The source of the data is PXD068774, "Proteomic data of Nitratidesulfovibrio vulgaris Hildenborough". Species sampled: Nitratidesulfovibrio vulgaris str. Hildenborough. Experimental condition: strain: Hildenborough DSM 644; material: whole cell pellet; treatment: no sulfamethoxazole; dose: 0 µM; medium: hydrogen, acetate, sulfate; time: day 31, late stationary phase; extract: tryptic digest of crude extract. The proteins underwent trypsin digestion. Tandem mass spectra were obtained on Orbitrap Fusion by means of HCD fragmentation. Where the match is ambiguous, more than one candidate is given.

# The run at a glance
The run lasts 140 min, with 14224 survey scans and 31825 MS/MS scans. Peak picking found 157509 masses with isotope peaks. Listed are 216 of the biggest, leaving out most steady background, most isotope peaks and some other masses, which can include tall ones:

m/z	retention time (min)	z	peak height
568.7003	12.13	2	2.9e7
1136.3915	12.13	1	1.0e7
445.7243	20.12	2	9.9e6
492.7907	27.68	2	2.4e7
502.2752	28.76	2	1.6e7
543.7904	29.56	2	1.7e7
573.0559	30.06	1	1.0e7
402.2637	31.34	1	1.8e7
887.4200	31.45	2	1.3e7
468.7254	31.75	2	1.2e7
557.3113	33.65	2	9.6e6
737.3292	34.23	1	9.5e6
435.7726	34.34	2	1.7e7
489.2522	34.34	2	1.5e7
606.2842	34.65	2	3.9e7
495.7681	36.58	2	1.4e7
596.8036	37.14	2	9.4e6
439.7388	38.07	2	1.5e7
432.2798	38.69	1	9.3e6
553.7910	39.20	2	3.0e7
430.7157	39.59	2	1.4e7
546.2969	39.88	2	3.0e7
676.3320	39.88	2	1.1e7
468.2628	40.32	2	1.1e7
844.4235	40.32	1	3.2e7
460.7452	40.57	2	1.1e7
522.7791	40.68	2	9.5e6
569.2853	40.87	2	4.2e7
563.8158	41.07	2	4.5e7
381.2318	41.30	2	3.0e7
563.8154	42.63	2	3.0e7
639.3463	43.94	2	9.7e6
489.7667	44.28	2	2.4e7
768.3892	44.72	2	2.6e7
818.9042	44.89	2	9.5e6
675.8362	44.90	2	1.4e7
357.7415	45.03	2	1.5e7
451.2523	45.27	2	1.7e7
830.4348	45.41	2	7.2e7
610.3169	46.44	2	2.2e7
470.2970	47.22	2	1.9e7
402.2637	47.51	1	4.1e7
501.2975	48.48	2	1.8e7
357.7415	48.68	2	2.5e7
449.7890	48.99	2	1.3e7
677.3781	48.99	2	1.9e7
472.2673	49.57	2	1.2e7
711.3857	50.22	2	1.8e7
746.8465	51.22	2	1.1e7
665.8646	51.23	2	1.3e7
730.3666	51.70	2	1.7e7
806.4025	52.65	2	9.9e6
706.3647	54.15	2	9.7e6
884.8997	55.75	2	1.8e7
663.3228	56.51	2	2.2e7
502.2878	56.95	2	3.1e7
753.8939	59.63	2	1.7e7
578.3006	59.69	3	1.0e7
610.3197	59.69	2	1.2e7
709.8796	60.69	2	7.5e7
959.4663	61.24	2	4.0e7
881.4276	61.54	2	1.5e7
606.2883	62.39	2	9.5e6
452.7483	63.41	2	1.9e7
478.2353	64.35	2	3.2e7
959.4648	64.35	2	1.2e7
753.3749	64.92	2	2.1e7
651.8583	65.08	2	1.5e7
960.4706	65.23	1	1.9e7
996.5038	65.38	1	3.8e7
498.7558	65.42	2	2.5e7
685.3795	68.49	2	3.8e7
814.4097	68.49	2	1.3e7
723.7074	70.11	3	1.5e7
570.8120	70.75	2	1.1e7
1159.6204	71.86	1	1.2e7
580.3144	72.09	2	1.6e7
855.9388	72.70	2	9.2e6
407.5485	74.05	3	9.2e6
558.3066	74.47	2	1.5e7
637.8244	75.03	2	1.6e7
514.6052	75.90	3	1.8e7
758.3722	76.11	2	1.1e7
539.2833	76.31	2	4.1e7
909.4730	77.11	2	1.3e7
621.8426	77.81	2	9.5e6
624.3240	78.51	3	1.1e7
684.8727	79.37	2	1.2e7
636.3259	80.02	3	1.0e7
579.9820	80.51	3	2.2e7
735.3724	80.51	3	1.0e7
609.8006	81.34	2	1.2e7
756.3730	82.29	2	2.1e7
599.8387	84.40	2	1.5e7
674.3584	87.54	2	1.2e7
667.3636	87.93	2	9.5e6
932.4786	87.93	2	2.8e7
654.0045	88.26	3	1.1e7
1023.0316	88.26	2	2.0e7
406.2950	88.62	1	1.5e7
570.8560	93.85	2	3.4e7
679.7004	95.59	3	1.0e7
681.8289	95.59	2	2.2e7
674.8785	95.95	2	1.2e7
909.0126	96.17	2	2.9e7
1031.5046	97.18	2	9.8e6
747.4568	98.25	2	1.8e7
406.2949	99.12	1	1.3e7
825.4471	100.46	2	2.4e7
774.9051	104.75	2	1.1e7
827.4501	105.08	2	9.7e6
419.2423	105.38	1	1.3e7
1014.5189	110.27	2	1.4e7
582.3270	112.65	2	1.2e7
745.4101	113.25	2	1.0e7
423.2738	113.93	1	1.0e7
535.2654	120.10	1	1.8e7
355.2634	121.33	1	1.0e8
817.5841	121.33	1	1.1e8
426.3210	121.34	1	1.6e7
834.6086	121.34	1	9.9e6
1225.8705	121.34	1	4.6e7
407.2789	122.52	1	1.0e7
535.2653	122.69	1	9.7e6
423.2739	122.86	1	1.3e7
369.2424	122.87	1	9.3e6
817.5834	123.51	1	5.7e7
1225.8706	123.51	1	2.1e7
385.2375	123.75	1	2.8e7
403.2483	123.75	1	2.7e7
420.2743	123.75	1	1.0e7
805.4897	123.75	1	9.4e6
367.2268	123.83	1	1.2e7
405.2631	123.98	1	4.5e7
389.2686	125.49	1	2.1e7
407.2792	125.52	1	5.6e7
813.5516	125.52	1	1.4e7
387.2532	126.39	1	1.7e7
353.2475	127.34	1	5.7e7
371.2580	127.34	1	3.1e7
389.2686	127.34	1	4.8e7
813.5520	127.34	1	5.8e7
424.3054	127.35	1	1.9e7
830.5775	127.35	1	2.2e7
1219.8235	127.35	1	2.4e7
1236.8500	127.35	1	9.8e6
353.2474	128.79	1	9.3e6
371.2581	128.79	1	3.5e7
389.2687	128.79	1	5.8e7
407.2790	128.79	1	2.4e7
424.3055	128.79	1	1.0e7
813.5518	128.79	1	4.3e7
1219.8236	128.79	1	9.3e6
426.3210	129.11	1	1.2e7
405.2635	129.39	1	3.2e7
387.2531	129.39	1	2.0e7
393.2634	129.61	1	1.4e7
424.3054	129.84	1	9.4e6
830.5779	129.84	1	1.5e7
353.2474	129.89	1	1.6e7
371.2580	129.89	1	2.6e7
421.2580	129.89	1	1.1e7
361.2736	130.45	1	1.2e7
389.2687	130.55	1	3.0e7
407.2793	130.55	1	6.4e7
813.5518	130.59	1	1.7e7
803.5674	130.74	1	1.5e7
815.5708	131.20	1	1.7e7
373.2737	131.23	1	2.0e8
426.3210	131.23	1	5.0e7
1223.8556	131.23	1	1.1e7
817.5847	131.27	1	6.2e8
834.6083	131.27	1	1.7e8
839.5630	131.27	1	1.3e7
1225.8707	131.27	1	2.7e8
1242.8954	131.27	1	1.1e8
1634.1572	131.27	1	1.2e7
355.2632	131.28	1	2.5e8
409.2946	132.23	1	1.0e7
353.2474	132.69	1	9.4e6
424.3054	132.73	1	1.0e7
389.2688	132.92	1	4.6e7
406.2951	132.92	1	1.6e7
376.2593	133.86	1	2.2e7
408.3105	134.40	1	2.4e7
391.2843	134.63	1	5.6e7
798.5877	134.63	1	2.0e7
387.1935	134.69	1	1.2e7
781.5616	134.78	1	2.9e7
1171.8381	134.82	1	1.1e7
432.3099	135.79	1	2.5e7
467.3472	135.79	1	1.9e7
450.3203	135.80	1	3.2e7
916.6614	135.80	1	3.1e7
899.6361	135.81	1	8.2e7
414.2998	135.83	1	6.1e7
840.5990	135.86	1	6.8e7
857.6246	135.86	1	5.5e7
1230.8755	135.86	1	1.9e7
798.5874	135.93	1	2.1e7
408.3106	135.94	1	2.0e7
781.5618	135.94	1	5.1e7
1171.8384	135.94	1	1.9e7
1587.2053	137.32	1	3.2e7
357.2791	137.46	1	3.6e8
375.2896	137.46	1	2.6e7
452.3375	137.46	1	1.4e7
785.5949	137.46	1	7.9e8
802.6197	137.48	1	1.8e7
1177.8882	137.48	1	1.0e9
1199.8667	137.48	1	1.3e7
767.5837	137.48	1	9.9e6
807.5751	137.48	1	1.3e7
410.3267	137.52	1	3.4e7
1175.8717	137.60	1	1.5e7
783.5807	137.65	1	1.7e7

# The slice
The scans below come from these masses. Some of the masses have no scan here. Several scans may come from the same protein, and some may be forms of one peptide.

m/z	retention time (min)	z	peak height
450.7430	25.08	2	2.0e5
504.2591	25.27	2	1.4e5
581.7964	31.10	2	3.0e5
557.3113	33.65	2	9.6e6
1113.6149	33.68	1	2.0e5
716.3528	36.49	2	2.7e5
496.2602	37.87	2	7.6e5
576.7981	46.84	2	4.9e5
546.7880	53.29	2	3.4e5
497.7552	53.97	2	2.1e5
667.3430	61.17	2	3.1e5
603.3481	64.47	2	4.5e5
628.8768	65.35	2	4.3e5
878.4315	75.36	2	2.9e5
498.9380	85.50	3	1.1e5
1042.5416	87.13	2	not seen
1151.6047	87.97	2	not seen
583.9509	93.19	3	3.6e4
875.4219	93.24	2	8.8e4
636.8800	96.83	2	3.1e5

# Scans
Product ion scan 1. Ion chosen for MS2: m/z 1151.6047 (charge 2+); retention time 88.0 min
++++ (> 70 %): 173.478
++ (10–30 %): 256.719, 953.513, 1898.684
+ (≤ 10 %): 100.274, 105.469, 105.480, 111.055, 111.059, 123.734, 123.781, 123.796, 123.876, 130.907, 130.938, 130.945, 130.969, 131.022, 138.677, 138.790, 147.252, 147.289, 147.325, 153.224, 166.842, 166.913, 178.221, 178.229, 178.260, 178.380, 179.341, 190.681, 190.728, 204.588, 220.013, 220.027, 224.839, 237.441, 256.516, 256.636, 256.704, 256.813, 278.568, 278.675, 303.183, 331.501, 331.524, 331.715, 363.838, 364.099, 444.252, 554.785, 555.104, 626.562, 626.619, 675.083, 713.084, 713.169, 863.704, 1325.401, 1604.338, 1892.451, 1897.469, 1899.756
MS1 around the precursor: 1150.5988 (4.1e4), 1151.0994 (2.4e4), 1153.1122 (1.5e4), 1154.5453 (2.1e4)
Sequences that fit: unassigned

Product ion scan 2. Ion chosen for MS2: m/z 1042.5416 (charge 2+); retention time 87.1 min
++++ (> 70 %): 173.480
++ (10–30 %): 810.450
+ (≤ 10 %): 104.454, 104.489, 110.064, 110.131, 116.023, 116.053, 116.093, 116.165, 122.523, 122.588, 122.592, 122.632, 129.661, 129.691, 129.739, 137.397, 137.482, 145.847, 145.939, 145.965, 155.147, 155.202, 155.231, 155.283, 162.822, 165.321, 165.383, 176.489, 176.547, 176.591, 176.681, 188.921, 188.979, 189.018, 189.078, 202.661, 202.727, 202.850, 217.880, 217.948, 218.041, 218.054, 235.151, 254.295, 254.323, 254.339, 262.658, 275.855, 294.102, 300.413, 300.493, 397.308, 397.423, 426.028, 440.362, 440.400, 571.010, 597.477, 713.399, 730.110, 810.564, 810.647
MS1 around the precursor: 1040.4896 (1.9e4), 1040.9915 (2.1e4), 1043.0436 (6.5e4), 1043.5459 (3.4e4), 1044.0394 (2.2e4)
Sequences that fit:
1. LFGGLTNDQNITPPAAIDAR | 0.60
Fragment ions: 713.399 = y_7 | 810.450 = y_8

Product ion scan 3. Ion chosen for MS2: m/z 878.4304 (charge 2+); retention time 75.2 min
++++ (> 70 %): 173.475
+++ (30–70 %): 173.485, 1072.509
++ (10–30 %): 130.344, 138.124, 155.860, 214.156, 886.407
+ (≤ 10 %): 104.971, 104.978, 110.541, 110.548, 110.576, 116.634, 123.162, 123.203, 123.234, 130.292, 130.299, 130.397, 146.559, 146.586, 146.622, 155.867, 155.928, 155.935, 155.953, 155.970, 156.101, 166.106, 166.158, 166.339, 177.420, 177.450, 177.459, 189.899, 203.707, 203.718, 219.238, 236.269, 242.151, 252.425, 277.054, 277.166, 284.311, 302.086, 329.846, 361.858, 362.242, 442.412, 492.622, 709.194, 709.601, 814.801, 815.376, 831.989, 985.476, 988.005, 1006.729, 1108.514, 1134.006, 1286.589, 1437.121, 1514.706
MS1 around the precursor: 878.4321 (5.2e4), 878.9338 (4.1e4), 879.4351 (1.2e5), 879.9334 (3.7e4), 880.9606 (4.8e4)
Sequences that fit:
1. QLVDDISVANYSFER | 0.90
Fragment ions: 214.156 = a_2 | 242.151 = b_2 | 815.376 = y_6 | 886.407 = y_7 | 985.476 = y_8 | 1072.509 = y_9 | 1514.706 = y_13

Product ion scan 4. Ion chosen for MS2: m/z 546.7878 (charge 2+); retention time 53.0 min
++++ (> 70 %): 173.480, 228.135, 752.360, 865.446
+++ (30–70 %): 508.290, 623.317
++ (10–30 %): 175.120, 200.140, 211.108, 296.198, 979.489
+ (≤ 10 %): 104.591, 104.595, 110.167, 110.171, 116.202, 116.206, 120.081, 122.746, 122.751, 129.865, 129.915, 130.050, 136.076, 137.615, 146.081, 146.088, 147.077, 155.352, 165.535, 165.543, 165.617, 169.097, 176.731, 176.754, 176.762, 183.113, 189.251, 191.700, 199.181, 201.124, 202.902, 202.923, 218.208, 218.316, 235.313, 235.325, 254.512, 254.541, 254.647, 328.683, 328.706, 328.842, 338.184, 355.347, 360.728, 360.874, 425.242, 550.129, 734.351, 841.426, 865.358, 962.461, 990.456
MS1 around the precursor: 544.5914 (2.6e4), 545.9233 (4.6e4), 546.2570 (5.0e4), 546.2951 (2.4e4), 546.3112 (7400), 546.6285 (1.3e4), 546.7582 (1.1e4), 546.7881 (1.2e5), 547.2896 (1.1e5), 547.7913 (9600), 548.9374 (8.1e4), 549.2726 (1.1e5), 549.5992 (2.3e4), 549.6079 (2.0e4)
Sequences that fit:
1. LNIEDGLYR | 0.99
Fragment ions: 136.076 = Y immonium | 175.120 = y_1 | 200.140 = a_2 | 211.108 = b_2-17 | 228.135 = b_2 | 254.647 = y_4^2 | 338.184 = y_2 | 508.290 = y_4 | 623.317 = y_5 | 734.351 = y_6-18 | 752.360 = y_6 | 865.446 = y_7 | 962.461 = y_8-17 | 979.489 = y_8

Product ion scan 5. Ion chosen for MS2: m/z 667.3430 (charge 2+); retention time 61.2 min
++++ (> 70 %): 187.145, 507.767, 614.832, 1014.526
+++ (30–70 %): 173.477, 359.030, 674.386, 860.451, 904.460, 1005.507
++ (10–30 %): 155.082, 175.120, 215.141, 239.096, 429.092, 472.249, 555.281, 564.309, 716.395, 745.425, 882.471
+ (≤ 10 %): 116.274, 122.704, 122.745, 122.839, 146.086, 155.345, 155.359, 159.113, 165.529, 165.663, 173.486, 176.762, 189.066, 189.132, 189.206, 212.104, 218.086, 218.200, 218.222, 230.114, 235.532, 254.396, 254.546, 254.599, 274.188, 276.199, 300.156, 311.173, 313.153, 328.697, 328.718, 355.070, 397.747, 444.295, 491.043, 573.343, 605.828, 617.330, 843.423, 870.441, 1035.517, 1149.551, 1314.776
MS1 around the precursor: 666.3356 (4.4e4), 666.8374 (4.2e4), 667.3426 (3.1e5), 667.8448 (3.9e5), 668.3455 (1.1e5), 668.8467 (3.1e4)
Sequences that fit:
1. AASVTGMDLEALR | 0.90
Fragment ions: 175.120 = y_1 | 212.104 = b_3-18 | 230.114 = b_3 | 311.173 = b_4-18 | 716.395 = y_6 | 904.460 = y_8 | 1005.507 = y_9

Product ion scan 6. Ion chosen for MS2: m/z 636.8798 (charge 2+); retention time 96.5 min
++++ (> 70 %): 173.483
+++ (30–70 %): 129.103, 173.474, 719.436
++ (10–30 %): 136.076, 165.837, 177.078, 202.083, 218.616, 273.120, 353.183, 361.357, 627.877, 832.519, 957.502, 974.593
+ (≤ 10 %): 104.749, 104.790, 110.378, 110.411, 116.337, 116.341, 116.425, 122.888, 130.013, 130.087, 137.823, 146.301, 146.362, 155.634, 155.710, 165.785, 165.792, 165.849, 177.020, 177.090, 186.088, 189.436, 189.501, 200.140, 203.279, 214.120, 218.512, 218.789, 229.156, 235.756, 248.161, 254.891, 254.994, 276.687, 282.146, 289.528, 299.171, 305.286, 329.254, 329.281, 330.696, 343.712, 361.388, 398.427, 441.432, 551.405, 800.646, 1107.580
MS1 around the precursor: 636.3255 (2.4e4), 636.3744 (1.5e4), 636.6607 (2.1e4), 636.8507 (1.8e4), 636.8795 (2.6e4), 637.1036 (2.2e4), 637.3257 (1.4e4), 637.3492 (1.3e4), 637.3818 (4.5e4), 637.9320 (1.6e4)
Sequences that fit:
1. QGLAALTASVLTK | 0.90
Fragment ions: 129.103 = y_1-18 | 130.087 = y_1-17 | 186.088 = b_2 | 248.161 = y_2 | 282.146 = b_3-17 | 299.171 = b_3 | 353.183 = b_4-17 | 627.877 = precursor-18^2 | 719.436 = y_7 | 832.519 = y_8 | 974.593 = y_10

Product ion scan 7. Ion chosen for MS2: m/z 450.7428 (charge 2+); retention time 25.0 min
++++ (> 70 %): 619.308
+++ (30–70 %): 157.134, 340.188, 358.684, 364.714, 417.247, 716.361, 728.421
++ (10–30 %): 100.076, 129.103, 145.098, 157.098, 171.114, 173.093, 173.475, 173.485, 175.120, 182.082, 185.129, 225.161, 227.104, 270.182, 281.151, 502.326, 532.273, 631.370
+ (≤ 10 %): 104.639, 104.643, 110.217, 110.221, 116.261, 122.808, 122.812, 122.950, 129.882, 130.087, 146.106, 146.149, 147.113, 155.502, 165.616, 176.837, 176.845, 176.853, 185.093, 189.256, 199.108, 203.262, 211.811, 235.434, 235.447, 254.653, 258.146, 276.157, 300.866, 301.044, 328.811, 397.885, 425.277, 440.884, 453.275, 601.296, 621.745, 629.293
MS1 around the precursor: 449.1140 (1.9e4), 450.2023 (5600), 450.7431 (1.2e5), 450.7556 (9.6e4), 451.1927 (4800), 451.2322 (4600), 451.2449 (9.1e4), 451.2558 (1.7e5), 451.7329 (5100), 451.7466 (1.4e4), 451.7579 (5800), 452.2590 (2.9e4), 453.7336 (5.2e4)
Sequences that fit:
1. LAPSDLER | 0.99
Fragment ions: 157.098 = internal-PS-28 | 157.134 = a_2 | 175.120 = y_1 | 185.093 = internal-PS | 185.129 = b_2 | 358.684 = y_6^2 | 417.247 = y_3 | 532.273 = y_4 | 601.296 = y_5-18 | 619.308 = y_5 | 716.361 = y_6

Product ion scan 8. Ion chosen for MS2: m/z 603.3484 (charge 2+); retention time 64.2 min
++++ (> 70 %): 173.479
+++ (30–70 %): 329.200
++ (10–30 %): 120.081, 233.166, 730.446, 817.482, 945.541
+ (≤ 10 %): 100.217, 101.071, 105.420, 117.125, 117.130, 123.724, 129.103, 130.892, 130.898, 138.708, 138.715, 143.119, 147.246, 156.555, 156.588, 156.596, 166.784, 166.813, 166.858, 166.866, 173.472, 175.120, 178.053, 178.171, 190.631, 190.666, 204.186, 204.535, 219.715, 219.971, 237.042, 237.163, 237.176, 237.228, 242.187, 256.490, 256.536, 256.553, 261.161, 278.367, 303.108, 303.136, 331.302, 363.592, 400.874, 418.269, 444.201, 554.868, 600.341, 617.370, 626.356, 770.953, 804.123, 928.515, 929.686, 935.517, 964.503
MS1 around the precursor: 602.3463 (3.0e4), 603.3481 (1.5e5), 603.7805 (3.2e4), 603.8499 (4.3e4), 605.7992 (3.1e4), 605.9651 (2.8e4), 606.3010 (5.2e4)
Sequences that fit:
1. IFQSLQAGTLK | 0.99
Fragment ions: 101.071 = Q immonium | 120.081 = F immonium | 129.103 = y_1-18 | 233.166 = a_2 | 242.187 = y_2-18 | 261.161 = b_2 | 418.269 = y_4 | 600.341 = y_6-17 | 617.370 = y_6 | 730.446 = y_7 | 817.482 = y_8 | 928.515 = y_9-17 | 945.541 = y_9

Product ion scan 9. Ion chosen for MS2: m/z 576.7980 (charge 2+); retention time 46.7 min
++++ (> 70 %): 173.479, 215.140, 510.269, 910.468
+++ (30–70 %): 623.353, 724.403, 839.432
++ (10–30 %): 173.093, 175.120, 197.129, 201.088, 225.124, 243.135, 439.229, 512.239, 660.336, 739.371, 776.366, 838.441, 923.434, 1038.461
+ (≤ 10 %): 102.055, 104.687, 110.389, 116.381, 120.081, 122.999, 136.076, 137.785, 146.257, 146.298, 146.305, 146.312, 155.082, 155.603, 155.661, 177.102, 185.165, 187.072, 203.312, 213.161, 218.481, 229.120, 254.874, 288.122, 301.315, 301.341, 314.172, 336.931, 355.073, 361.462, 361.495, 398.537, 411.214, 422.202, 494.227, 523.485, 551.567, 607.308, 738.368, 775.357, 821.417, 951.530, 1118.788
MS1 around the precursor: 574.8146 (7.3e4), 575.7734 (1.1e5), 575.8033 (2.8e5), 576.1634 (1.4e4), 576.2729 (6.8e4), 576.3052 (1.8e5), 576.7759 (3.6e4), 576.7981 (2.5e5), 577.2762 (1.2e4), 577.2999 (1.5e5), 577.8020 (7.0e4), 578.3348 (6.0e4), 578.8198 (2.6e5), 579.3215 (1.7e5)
Sequences that fit:
1. ELADTLATYR | 0.99
Fragment ions: 102.055 = a_1 | 136.076 = Y immonium | 155.082 = internal-AT-18 | 173.093 = internal-AT | 175.120 = y_1 | 187.072 = internal-AD | 215.140 = a_2 | 225.124 = b_2-18 | 243.135 = b_2 | 288.122 = internal-ADT | 314.172 = b_3 | 411.214 = y_7-18^2 | 422.202 = y_3-17 | 439.229 = y_3 | 510.269 = y_4 | 512.239 = b_5-18 | 623.353 = y_5 | 724.403 = y_6 | 821.417 = y_7-18 | 839.432 = y_7 | 910.468 = y_8

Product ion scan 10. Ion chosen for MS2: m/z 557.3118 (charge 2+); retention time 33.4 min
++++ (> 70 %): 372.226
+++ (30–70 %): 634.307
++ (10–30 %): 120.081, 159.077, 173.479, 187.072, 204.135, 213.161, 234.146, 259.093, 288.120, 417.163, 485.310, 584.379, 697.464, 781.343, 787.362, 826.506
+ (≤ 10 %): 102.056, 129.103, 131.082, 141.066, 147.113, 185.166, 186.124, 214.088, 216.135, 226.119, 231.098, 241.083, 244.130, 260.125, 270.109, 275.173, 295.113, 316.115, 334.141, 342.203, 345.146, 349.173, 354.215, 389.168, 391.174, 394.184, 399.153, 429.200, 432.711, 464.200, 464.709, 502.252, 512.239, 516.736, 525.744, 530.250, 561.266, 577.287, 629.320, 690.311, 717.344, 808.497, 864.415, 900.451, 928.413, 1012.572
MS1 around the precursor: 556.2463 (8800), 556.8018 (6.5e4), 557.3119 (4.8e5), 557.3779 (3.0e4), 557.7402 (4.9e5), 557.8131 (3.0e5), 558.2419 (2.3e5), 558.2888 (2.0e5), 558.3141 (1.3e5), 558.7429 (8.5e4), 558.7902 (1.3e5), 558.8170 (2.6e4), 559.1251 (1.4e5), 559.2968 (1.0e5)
Sequences that fit:
1. TGEEIVIPAGK | 0.99
Fragment ions: 102.056 = E immonium | 129.103 = y_1-18 | 131.082 = a_2 | 141.066 = b_2-18 | 147.113 = y_1 | 159.077 = b_2 | 185.166 = internal-IV-28 | 186.124 = y_2-18 | 204.135 = y_2 | 213.161 = internal-IV | 226.119 = internal-PAG | 231.098 = internal-EE-28 | 241.083 = internal-EE-18 | 259.093 = internal-EE | 260.125 = a_3 | 270.109 = b_3-18 | 275.173 = y_3 | 288.120 = b_3 | 316.115 = internal-GEE | 342.203 = internal-EIV | 354.215 = y_4-18 | 372.226 = y_4 | 389.168 = a_4 | 399.153 = b_4-18 | 417.163 = b_4 | 429.200 = internal-GEEI | 485.310 = y_5 | 502.252 = a_5 | 512.239 = b_5-18 | 530.250 = b_5 | 584.379 = y_6 | 629.320 = b_6 | 697.464 = y_7 | 808.497 = y_8-18 | 826.506 = y_8 | 1012.572 = y_10
Likely also present: ADFM(ox)GLDDSK (2+), giving 187.072 = b_2 | 234.146 = y_2 | 334.141 = b_3 | 349.173 = y_3 | 464.200 = y_4 | 577.287 = y_5 | 634.307 = y_6 | 781.343 = y_7 | 928.413 = y_8

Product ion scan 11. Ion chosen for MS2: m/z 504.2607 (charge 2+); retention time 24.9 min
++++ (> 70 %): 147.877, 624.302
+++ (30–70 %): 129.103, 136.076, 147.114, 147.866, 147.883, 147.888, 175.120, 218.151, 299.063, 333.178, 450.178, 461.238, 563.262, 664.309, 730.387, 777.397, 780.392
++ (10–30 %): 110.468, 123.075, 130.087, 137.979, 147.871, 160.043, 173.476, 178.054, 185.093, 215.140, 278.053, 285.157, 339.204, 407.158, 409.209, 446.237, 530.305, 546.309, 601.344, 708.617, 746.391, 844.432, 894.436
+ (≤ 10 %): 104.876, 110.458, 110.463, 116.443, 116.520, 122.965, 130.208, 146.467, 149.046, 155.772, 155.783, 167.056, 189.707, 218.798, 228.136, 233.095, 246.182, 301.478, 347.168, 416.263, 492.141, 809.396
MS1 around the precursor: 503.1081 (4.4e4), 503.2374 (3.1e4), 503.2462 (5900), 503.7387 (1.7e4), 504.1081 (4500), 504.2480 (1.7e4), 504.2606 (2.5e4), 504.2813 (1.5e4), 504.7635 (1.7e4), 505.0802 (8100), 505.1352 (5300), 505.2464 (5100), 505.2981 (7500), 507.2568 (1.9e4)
Sequences that fit:
1. INGVYGADAK | 0.99
Fragment ions: 129.103 = y_1-18 | 130.087 = y_1-17 | 136.076 = Y immonium | 147.114 = y_1 | 218.151 = y_2 | 228.136 = b_2 | 285.157 = b_3 | 333.178 = y_3 | 461.238 = y_5 | 624.302 = y_6 | 780.392 = y_8 | 894.436 = y_9
Likely also present: YNEANAIGR (2+), giving 175.120 = y_1 | 407.158 = b_3 | 416.263 = y_4 | 530.305 = y_5 | 601.344 = y_6 | 730.387 = y_7 | 844.432 = y_8

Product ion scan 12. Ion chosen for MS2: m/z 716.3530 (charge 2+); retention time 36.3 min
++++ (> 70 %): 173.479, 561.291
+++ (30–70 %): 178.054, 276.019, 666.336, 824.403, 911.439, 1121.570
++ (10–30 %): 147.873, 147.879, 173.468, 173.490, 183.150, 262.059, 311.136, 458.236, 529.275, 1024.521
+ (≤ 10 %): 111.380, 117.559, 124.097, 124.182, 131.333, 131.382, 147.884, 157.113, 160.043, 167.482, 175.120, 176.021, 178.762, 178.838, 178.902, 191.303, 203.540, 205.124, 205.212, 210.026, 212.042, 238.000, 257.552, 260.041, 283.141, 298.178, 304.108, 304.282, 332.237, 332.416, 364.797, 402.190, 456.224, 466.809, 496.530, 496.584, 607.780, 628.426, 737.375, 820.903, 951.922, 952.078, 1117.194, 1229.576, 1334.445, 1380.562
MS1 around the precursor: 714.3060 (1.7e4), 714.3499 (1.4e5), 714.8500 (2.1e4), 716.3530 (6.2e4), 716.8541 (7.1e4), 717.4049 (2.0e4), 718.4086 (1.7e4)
Sequences that fit: unidentified

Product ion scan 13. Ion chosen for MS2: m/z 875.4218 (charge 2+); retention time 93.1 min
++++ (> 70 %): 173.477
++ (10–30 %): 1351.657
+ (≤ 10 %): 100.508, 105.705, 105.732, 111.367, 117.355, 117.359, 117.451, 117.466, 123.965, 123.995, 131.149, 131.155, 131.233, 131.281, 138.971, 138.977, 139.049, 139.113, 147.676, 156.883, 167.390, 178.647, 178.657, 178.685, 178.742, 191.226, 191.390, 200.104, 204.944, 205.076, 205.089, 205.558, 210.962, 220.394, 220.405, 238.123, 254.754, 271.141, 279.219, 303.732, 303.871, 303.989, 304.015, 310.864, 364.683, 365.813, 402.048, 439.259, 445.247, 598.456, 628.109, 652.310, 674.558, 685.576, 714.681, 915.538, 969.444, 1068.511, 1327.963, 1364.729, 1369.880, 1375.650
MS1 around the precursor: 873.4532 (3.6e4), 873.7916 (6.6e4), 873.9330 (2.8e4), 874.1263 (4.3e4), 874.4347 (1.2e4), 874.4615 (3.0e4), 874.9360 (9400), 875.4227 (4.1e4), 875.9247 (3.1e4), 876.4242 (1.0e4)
Sequences that fit:
1. QAAQPWVMSVAGSFDR | 0.90
Fragment ions: 200.104 = b_2 | 271.141 = b_3 | 652.310 = y_6 | 969.444 = y_9 | 1068.511 = y_10 | 1351.657 = y_12

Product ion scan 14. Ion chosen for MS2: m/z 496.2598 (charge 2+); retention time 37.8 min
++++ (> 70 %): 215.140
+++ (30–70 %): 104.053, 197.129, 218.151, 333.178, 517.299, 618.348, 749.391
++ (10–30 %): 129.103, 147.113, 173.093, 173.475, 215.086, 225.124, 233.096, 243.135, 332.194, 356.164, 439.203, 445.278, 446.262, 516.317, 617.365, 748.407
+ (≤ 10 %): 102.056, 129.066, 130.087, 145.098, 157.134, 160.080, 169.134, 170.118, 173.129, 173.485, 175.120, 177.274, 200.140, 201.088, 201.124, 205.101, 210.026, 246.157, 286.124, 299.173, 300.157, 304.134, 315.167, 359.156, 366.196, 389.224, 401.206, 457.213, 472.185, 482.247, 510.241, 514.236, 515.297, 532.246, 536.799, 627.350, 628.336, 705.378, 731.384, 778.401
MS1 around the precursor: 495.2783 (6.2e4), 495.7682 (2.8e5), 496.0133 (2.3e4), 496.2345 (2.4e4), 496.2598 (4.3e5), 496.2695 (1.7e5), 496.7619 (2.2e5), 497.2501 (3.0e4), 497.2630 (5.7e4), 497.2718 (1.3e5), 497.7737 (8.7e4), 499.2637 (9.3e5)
Sequences that fit:
1. ELMIQTEK | 0.30
Fragment ions: 102.056 = a_1 | 104.053 = M immonium | 129.103 = y_1-18 | 130.087 = y_1-17 | 147.113 = y_1 | 215.140 = a_2 | 225.124 = b_2-18 | 243.135 = b_2 | 356.164 = b_3-18 | 359.156 = internal-QTE | 366.196 = y_6-18^2 | 618.348 = y_5 | 731.384 = y_6-18 | 749.391 = y_6
Likely also present: ELMTAINAK (2+), giving 218.151 = y_2 | 332.194 = y_3 | 445.278 = y_4 | 516.317 = y_5 | 617.365 = y_6 | 748.407 = y_7

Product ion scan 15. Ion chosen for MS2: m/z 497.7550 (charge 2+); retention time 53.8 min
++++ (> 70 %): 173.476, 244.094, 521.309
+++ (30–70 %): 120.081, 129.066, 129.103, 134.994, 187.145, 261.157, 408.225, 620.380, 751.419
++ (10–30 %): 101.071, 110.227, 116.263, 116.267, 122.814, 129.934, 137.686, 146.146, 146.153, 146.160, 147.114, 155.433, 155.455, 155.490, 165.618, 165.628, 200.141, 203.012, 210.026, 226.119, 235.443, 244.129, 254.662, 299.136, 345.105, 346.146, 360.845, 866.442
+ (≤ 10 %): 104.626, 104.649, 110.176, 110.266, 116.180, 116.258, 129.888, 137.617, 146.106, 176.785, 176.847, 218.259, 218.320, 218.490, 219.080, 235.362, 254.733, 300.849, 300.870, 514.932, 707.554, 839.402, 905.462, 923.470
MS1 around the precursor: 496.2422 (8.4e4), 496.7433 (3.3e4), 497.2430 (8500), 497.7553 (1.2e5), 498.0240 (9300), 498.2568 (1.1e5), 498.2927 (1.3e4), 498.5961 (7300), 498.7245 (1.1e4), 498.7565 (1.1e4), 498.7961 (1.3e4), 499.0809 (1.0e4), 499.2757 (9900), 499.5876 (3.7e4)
Sequences that fit:
1. AGDMVLFNK | 0.99
Fragment ions: 101.071 = a_2 | 120.081 = F immonium | 129.066 = b_2 | 129.103 = y_1-18 | 147.114 = y_1 | 244.094 = b_3 | 244.129 = y_2-17 | 261.157 = y_2 | 346.146 = internal-DMV | 408.225 = y_3 | 521.309 = y_4 | 620.380 = y_5 | 751.419 = y_6 | 866.442 = y_7 | 905.462 = y_8-18 | 923.470 = y_8

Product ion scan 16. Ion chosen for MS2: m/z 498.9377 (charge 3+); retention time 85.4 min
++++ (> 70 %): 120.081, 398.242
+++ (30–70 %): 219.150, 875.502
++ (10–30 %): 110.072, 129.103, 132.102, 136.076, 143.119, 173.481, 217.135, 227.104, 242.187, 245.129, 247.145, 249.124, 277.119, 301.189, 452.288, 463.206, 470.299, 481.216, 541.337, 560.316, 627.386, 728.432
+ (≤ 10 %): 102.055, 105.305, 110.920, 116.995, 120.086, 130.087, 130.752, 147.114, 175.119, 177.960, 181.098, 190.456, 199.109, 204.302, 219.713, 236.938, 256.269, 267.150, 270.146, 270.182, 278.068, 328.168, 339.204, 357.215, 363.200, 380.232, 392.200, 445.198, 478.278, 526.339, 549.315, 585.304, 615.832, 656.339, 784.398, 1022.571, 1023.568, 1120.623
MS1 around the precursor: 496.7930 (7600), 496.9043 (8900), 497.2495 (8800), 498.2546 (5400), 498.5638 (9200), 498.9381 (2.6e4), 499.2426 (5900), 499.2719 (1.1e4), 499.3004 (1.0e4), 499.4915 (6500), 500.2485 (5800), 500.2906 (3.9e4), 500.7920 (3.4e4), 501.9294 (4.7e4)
Sequences that fit:
1. VFEPFFTTKPPGK | 0.99
Fragment ions: 102.055 = E immonium | 120.081 = F immonium | 129.103 = y_1-18 | 130.087 = y_1-17 | 147.114 = y_1 | 199.109 = internal-EP-28 | 217.135 = internal-PF-28 | 219.150 = a_2 | 227.104 = internal-EP | 245.129 = internal-PF | 247.145 = b_2 | 249.124 = internal-FT | 277.119 = internal-FE | 301.189 = y_3 | 380.232 = y_4-18 | 392.200 = internal-PFF | 398.242 = y_4 | 526.339 = y_5 | 560.316 = y_10^2 | 615.832 = y_11-18^2 | 627.386 = y_6 | 728.432 = y_7 | 875.502 = y_8 | 1022.571 = y_9

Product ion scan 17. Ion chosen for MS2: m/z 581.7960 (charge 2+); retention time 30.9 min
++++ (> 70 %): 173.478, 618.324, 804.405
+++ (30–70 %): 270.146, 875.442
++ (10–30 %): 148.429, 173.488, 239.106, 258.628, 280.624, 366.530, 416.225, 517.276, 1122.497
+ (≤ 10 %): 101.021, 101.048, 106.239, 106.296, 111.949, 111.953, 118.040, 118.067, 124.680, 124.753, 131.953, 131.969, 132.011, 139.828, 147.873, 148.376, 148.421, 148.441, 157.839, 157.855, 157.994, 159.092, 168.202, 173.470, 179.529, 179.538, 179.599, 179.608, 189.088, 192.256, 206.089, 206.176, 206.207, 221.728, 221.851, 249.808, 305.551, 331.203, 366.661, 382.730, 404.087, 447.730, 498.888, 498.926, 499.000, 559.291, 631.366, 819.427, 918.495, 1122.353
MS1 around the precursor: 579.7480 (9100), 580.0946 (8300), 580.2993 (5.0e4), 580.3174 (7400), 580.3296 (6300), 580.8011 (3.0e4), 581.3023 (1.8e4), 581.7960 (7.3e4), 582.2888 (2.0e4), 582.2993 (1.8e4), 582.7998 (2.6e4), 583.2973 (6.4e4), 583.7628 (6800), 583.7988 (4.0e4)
Sequences that fit: no confident match

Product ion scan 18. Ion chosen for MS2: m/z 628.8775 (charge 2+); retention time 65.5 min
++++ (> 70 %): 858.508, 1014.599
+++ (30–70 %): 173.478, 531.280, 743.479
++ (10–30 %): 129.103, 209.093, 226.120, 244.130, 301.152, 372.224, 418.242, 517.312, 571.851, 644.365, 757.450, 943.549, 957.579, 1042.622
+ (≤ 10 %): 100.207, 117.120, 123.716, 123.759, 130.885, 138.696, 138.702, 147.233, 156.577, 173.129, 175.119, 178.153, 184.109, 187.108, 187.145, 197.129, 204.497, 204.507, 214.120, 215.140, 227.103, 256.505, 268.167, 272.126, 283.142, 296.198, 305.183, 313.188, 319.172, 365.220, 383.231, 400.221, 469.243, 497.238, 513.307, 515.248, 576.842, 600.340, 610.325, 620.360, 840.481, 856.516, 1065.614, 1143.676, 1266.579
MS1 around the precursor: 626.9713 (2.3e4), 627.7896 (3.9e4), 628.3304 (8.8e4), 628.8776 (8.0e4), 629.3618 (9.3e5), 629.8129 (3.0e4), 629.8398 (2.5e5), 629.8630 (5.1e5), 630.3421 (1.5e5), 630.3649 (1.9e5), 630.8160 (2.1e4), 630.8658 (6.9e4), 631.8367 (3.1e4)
Sequences that fit:
1. LTVSVLLPEGTK | 0.99
Fragment ions: 129.103 = y_1-18 | 187.145 = a_2 | 197.129 = b_2-18 | 215.140 = b_2 | 296.198 = b_3-18 | 305.183 = y_3 | 383.231 = b_4-18 | 531.280 = y_5 | 620.360 = precursor-17^2 | 644.365 = y_6 | 757.450 = y_7 | 856.516 = y_8 | 943.549 = y_9 | 1042.622 = y_10 | 1143.676 = y_11
Likely also present: DKGVDLIVVGSR (2+), giving 175.119 = y_1 | 244.130 = b_2 | 301.152 = b_3 | 319.172 = y_3 | 400.221 = b_4 | 418.242 = y_4 | 515.248 = b_5 | 517.312 = y_5 | 743.479 = y_7 | 840.481 = b_8 | 858.508 = y_8 | 957.579 = y_9 | 1014.599 = y_10

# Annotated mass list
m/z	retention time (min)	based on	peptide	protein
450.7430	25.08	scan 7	LAPSDLER	Peptidase, M16 family (Q72C54)
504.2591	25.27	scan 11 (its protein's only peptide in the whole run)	INGVYGADAK	hydB (rests on one peptide)
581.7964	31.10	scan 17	not assigned	-
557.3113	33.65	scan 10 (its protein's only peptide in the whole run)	TGEEIVIPAGK	hup-2 (rests on one peptide)
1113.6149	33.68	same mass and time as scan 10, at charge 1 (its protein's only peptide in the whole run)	TGEEIVIPAGK	hup-2 (rests on one peptide)
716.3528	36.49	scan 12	not assigned	-
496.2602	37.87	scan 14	ELMIQTEK (only a guess)	histidine kinase (Q728Q7), if the peptide is right
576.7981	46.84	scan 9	ELADTLATYR	histidine kinase (Q728Q7)
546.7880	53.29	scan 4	LNIEDGLYR	Peptidase, M16 family (Q72C54)
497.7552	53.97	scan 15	AGDMVLFNK	groES
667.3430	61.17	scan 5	AASVTGMDLEALR	histidine kinase (Q728Q7)
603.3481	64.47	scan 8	IFQSLQAGTLK	Peptidase, M16 family (Q72C54)
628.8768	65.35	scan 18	LTVSVLLPEGTK	Peptidase, M16 family (Q72C54)
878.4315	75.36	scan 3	QLVDDISVANYSFER	Peptidase, M16 family (Q72C54)
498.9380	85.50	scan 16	VFEPFFTTKPPGK	histidine kinase (Q728Q7)
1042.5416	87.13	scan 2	LFGGLTNDQNITPPAAIDAR (uncertain)	Peptidase, M16 family (Q72C54), if the peptide is right
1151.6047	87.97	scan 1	not assigned	-
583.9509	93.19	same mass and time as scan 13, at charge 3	QAAQPWVMSVAGSFDR	Peptidase, M16 family (Q72C54)
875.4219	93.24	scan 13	QAAQPWVMSVAGSFDR	Peptidase, M16 family (Q72C54)
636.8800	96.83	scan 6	QGLAALTASVLTK	Peptidase, M16 family (Q72C54)

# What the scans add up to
- Scans 3, 4, 6, 7, 8, 13 and 18: 7 peptides of Peptidase, M16 family (DVU_1430, Q72C54). These scans cover residues 162-172, 308-322, 366-374, 427-438, 508-520, 644-659 and 843-850 of its 868 residues. Scan 2 may belong here too.
- Scans 5, 9 and 16: 3 peptides of histidine kinase (DVU_2546, Q728Q7). These scans cover residues 115-124, 292-304 and 456-468 of its 512 residues. Scan 14 may belong here too.